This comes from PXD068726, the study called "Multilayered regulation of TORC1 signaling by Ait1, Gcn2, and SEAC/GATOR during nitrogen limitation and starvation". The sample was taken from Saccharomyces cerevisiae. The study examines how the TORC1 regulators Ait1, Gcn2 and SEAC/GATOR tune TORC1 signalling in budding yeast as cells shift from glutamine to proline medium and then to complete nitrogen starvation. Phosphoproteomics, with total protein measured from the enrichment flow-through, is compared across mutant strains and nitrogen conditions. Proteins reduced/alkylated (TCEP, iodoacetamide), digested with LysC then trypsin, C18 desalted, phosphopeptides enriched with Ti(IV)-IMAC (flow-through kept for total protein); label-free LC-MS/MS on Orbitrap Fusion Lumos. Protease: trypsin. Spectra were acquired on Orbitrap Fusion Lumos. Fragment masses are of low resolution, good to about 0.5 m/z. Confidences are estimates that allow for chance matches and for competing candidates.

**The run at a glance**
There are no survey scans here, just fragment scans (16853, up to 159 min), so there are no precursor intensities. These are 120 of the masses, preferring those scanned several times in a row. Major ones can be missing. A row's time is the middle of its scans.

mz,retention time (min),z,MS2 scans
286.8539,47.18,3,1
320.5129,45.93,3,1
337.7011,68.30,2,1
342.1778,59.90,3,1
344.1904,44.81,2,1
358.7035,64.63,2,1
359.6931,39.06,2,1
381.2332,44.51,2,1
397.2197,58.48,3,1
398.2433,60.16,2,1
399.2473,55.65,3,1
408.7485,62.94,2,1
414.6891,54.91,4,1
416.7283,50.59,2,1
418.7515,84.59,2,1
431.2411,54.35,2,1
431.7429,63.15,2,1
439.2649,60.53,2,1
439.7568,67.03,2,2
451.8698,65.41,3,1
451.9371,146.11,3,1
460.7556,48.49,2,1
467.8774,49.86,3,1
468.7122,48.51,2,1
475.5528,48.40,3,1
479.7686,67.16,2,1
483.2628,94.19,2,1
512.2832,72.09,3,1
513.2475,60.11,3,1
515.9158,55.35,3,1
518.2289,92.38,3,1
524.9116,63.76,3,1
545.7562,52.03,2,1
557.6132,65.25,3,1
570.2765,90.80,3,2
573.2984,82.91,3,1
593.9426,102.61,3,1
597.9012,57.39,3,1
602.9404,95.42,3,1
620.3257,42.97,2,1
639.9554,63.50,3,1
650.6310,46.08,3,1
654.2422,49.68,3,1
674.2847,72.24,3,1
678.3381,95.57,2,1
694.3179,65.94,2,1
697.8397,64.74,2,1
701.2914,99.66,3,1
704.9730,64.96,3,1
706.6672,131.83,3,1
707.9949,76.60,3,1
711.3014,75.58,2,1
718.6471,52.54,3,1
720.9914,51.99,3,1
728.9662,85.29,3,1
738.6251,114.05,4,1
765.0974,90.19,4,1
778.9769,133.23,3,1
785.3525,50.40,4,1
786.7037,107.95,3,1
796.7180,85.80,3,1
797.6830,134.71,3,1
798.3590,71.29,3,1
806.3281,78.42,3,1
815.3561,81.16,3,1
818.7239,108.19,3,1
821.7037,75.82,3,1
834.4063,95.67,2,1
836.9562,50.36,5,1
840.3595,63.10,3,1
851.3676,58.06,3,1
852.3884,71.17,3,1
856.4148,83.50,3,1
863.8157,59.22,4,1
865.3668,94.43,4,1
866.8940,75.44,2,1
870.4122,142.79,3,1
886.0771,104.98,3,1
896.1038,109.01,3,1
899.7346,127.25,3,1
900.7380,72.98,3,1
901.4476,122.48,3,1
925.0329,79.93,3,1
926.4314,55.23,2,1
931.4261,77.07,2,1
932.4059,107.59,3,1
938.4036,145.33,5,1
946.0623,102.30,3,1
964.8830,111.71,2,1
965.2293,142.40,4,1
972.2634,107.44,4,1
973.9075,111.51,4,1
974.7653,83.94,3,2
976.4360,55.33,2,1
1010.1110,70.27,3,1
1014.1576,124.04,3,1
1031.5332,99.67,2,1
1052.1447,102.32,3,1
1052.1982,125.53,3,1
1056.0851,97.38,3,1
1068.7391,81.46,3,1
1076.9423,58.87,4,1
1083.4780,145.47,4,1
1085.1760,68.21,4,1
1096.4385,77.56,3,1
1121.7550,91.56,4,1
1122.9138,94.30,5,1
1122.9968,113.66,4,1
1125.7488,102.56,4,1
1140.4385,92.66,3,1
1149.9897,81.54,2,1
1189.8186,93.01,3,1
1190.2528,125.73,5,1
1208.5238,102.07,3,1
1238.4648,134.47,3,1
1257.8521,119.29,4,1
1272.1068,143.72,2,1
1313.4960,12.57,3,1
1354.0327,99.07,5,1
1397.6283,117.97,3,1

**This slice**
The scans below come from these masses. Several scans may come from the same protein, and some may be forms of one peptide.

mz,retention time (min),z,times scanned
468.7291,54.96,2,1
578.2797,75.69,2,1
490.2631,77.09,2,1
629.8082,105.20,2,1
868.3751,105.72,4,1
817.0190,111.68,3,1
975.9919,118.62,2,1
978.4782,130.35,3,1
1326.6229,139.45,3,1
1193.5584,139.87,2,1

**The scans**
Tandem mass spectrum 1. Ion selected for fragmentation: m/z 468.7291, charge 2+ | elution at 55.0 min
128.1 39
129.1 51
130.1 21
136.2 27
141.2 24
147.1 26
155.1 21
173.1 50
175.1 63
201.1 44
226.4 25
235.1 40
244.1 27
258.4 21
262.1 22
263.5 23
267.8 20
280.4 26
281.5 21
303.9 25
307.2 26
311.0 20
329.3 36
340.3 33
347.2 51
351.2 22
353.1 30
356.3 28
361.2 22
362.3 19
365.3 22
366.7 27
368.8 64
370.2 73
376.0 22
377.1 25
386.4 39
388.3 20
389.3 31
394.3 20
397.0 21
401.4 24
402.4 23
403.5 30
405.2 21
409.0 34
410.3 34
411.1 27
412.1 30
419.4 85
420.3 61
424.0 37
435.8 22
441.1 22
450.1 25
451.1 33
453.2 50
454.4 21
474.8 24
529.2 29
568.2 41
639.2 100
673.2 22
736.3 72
Shortlist:
1. VTPADYDR 0.99
Protein: Sulfite reductase [NADPH] flavoprotein component (MET10, P39692)
Fragment annotation:
- imm. Y, 136.2
- a2, 173.1
- y1, 175.1
- b2, 201.1
- b4-H2O, 351.2
- y6^2, 368.8
- y7^2, 419.4
- y3, 453.2
- y3 isotope, 454.4
- y4, 568.2
- y5, 639.2
- y6, 736.3

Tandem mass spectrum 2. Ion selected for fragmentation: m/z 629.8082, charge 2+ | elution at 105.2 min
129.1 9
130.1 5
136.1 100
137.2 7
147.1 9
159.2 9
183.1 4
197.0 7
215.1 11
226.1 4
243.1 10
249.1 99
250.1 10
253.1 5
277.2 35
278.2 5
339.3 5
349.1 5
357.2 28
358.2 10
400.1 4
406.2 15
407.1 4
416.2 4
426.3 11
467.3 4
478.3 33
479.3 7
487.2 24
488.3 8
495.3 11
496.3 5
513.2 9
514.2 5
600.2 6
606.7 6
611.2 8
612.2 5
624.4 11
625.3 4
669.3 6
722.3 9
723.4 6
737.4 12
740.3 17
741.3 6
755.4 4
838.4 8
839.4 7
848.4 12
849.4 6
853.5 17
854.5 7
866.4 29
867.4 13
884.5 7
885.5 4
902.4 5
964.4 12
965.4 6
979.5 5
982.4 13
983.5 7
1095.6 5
Shortlist:
1. YLEIESS(ph)PLK 0.95
2. YLEIES(ph)SPLK 0.05
Protein: DNA polymerase alpha catalytic subunit A (POL1, P13382)
Fragment annotation (first sequence):
- y1-H2O, 129.1
- y1, 147.1
- y2-NH3, 243.1
- a2, 249.1
- b2, 277.2
- y3-H2O, 339.3
- y3, 357.2
- y3 isotope, 358.2
- b3, 406.2
- b3 isotope, 407.1
- y4-H3PO4, 426.3
- y5-H3PO4, 513.2
- y5, 611.2
- y6-H2O, 722.3
- y6-H2O isotope, 723.4
- y6, 740.3
- y6 isotope, 741.3
- y7-H3PO4, 755.4
- y7, 853.5
- y7 isotope, 854.5
- y8-H3PO4, 884.5
- y8-H3PO4 isotope, 885.5
- b7, 902.4
- y8-H2O, 964.4
- y8, 982.4
- y8 isotope, 983.5
- y9, 1095.6

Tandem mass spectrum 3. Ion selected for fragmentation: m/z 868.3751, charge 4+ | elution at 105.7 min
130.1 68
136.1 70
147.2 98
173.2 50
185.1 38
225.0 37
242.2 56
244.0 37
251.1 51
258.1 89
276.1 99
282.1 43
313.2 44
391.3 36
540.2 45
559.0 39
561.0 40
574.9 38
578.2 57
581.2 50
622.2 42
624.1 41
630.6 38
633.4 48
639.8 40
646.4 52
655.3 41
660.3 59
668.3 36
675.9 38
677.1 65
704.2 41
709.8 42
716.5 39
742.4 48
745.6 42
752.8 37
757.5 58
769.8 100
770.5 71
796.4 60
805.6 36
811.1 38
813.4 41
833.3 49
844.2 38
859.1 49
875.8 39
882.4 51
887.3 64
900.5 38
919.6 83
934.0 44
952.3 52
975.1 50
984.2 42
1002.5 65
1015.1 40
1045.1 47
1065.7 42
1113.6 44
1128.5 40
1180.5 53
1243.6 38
Shortlist:
1. LQAARN(deam)GTSIDDYEGDES(ph)DGDRIYDEIDEK 0.90
Protein: DNA polymerase alpha catalytic subunit A (POL1, P13382)
Fragment annotation:
- imm. Y, 136.1
- y1, 147.2
- b2, 242.2
- y2, 276.1
- b3, 313.2
- y3, 391.3
- b5, 540.2
- y5, 633.4
- b6, 655.3
- b8, 813.4
- precursor-H3PO4^4, 844.2
- b9, 900.5
- b18^2, 1002.5
- b11, 1128.5
- y9, 1180.5
- b12, 1243.6

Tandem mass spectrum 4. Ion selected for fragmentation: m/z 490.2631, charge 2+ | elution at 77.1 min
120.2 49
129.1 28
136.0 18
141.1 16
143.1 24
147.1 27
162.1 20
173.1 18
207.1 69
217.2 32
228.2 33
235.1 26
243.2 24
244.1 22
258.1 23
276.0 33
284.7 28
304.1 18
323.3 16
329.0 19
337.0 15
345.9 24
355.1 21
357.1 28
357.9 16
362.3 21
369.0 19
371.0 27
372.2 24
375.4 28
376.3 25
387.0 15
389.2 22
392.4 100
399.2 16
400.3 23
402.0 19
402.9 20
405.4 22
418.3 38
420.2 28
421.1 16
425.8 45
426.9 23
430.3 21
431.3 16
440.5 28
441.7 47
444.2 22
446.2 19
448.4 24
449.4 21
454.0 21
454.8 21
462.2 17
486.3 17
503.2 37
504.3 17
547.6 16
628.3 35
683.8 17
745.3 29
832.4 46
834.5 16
Shortlist:
1. FSEINIEK 0.95
Protein: Sulfite reductase [NADPH] flavoprotein component (MET10, P39692)
Fragment annotation:
- y1-H2O, 129.1
- y1, 147.1
- a2, 207.1
- b2, 235.1
- y2-H2O, 258.1
- y2, 276.0
- y3, 389.2
- y4-NH3, 486.3
- y4, 503.2
- y4 isotope, 504.3
- y6, 745.3
- y7, 832.4

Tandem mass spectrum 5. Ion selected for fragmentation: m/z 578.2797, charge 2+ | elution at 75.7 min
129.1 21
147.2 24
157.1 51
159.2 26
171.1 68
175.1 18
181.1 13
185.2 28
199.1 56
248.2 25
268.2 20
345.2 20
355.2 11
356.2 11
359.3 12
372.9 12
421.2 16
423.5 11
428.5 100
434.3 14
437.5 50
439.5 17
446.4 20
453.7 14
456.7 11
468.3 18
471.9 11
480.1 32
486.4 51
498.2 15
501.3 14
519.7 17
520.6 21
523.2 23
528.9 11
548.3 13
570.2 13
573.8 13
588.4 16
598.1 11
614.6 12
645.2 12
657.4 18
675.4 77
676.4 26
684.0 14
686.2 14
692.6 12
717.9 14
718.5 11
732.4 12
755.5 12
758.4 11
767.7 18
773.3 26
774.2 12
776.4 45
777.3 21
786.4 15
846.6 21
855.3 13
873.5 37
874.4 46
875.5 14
Shortlist:
1. ALPTSSSS(ph)LGR 0.50
2. ALPTSSS(ph)SLGR 0.25
3. ALPTSS(ph)SSLGR 0.15
Protein: DNA replication licensing factor MCM4 (MCM4, P30665)
Fragment annotation (first sequence):
- a2 or y1-H2O, 157.1
- y1, 175.1
- b2, 185.2
- y3, 345.2
- a4, 355.2
- y9-H3PO4^2 or y8^2, 437.5
- y9^2, 486.4
- y5-H3PO4, 501.3
- y6-H3PO4, 588.4
- y7-H3PO4, 675.4
- y7-H3PO4 isotope, 676.4
- y6, 686.2
- y7, 773.3
- y7 isotope, 774.2
- y8-H3PO4, 776.4
- y8-H3PO4 isotope, 777.3
- y9-H3PO4, 873.5
- y8, 874.4
- y8 isotope, 875.5

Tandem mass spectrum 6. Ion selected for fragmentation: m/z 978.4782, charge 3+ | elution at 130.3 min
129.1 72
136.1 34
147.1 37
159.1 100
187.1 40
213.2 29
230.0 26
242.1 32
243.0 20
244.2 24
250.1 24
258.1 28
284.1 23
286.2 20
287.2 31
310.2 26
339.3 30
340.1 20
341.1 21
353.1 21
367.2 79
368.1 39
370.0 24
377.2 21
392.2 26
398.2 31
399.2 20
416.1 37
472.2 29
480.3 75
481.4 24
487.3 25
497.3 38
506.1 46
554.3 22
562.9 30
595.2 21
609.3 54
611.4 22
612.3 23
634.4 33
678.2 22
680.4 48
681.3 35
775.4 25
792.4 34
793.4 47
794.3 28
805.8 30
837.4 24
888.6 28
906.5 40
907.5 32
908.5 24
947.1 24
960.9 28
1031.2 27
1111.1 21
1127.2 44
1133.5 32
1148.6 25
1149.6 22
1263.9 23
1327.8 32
Shortlist:
1. TGAGEVNYIDAAKS(ph)VNDNQLLAEIGYK 0.99
Protein: GABA-specific permease (UGA4, P32837)
Fragment annotation:
- y1-H2O, 129.1
- imm. Y, 136.1
- y1, 147.1
- b2, 159.1
- b3, 230.0
- b6^2, 258.1
- b4, 287.2
- y2, 310.2
- y3, 367.2
- b5-H2O, 398.2
- b5, 416.1
- y4, 480.3
- y4 isotope, 481.4
- a6, 487.3
- b6-H2O, 497.3
- y5, 609.3
- b7-NH3, 612.3
- y6, 680.4
- y7-H2O, 775.4
- b8, 792.4
- y7, 793.4
- y7 isotope, 794.3
- y15-H3PO4^2, 837.4
- y8, 906.5
- y10, 1148.6
- y10 isotope, 1149.6
- b25-H3PO4^2, 1263.9

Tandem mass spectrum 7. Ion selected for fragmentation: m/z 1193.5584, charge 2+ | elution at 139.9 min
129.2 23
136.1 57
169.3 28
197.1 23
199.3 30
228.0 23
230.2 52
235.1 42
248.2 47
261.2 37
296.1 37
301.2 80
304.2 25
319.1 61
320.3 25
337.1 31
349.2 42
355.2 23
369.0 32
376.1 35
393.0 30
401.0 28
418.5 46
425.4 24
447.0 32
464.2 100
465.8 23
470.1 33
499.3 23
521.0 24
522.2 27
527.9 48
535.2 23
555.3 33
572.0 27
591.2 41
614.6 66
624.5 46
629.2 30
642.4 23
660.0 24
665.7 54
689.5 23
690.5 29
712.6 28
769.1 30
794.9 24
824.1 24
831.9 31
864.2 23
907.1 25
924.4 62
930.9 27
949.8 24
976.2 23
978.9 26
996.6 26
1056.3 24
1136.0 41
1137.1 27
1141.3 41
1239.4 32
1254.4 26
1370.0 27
Shortlist:
1. YANDVQDLLDDVENS(ph)PVVATK with an M+1 precursor 0.90
Protein: DNA polymerase alpha catalytic subunit A (POL1, P13382)
Fragment annotation:
- b2, 235.1
- y2, 248.2
- y3, 319.1
- b3, 349.2
- b4, 464.2
- y5-H2O, 499.3
- a5, 535.2
- y6, 614.6

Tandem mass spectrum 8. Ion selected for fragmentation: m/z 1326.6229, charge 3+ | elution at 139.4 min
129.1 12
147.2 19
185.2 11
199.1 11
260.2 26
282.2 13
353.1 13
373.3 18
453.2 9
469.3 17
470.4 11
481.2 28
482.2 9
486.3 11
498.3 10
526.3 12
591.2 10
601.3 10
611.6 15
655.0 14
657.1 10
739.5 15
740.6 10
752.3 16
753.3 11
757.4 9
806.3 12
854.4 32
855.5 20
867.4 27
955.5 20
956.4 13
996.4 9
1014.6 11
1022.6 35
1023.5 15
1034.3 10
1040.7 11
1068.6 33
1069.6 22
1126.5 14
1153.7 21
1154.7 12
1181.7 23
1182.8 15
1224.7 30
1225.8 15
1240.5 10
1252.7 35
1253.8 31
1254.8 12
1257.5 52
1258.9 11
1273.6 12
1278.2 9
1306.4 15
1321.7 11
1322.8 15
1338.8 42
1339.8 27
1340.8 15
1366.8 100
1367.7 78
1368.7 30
Shortlist:
1. RQNVLQDTLLANPPSAQSLADEEDDEDS(ph)DEDIILK with an M+1 precursor 0.80
2. RQNVLQDTLLANPPSAQS(ph)LADEEDDEDSDEDIILK with an M+1 precursor 0.10
3. RQNVLQDTLLANPPS(ph)AQSLADEEDDEDSDEDIILK with an M+1 precursor 0.05
Protein: DNA polymerase alpha catalytic subunit A (POL1, P13382)
Fragment annotation (first sequence):
- a1 or y1-H2O, 129.1
- y1, 147.2
- y2, 260.2
- y3, 373.3
- y4-NH3, 469.3
- b4-NH3, 481.2
- b4-NH3 isotope, 482.2
- y4, 486.3
- b4, 498.3
- y5, 601.3
- b6, 739.5
- b7, 854.4
- b7 isotope, 855.5
- b8, 955.5
- b8 isotope, 956.4
- y17^2, 1022.6
- b9, 1068.6
- b9 isotope, 1069.6
- a10, 1153.7
- b10, 1181.7
- b10 isotope, 1182.8
- a11, 1224.7
- b11, 1252.7
- b11 isotope, 1253.8
- y22^2, 1257.5
- y11-H3PO4, 1273.6
- y23^2, 1306.4
- a12, 1338.8
- b12, 1366.8
- b12 isotope, 1367.7

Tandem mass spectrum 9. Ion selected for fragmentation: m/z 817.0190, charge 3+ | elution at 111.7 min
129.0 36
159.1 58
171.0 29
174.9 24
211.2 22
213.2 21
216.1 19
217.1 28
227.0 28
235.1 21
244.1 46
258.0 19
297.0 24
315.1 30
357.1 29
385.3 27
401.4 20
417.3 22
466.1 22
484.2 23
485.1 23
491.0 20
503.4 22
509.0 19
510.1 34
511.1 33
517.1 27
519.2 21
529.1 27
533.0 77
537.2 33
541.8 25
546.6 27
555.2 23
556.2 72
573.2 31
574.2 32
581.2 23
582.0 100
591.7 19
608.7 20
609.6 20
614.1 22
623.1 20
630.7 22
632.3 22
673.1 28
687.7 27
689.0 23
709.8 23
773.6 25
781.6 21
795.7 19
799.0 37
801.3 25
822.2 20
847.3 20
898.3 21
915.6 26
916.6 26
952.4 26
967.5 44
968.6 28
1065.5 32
Shortlist:
1. SGVNTLDTSSSS(ph)APPS(ph)EASEPLR 0.10
2. SGVNTLDTSS(ph)SSAPPS(ph)EASEPLR 0.10
3. SGVNT(ph)LDTSSSSAPPS(ph)EASEPLR 0.10
4. SGVNTLDTS(ph)SSSAPPS(ph)EASEPLR 0.10
5. something else 0.60
Protein: DNA replication licensing factor MCM4 (MCM4, P30665), if the peptide is right
Fragment annotation (first sequence):
- a3, 216.1
- b3, 244.1
- y3, 385.3
- y7^2, 401.4
- y10-H3PO4^2, 533.0
- y10^2, 582.0
- b12^2, 608.7
- y9-H3PO4, 967.5
- y9, 1065.5

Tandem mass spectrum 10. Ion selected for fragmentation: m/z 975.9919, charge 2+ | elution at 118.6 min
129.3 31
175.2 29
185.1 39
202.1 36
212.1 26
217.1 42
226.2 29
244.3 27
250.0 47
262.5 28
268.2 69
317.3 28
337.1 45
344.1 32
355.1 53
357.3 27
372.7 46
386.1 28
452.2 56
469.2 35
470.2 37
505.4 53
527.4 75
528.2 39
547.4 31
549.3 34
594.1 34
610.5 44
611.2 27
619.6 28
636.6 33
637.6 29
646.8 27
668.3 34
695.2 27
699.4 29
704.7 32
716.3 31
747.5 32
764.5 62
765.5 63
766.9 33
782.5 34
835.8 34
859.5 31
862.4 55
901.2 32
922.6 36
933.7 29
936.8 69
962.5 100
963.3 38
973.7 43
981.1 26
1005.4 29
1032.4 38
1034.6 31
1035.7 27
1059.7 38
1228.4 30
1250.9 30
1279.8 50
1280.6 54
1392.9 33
Shortlist:
1. SNPSTSPFVTAPGT(ph)PIGIK 0.98
Protein: DNA polymerase alpha catalytic subunit A (POL1, P13382)
Fragment annotation:
- b2-NH3, 185.1
- b2, 202.1
- y3, 317.3
- b4, 386.1
- b5-NH3, 470.2
- y5, 527.4
- y6-H3PO4, 610.5
- y8-H3PO4, 764.5
- y7, 765.5
- y8, 862.4
- y9, 933.7
- y10, 1034.6
- y13-H3PO4, 1279.8
- y12, 1280.6

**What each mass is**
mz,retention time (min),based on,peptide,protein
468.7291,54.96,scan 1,VTPADYDR,MET10
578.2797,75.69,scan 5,ALPTSSSS(ph)LGR (site uncertain),MCM4
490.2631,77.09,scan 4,FSEINIEK,MET10
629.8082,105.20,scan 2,YLEIESS(ph)PLK (site uncertain),POL1
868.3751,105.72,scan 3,LQAARN(deam)GTSIDDYEGDES(ph)DGDRIYDEIDEK,POL1
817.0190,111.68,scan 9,SGVNTLDTSSSS(ph)APPS(ph)EASEPLR (only a guess),"MCM4, if the peptide is right"
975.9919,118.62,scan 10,SNPSTSPFVTAPGT(ph)PIGIK,POL1
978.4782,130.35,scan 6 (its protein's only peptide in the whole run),TGAGEVNYIDAAKS(ph)VNDNQLLAEIGYK,UGA4 (rests on one peptide)
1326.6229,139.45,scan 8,RQNVLQDTLLANPPSAQSLADEEDDEDS(ph)DEDIILK with an M+1 precursor (site uncertain),POL1
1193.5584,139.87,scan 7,YANDVQDLLDDVENS(ph)PVVATK with an M+1 precursor,POL1

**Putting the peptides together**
- Scans 1 and 4: 2 peptides of Sulfite reductase [NADPH] flavoprotein component (MET10, P39692). These scans cover residues 579-586 and 661-668 of its 1035 residues.
- Scans 2, 3, 7, 8 and 10: 5 peptides of DNA polymerase alpha catalytic subunit A (POL1, P13382). These scans cover residues 14-43, 209-218, 226-281 and 300-318 of its 1468 residues.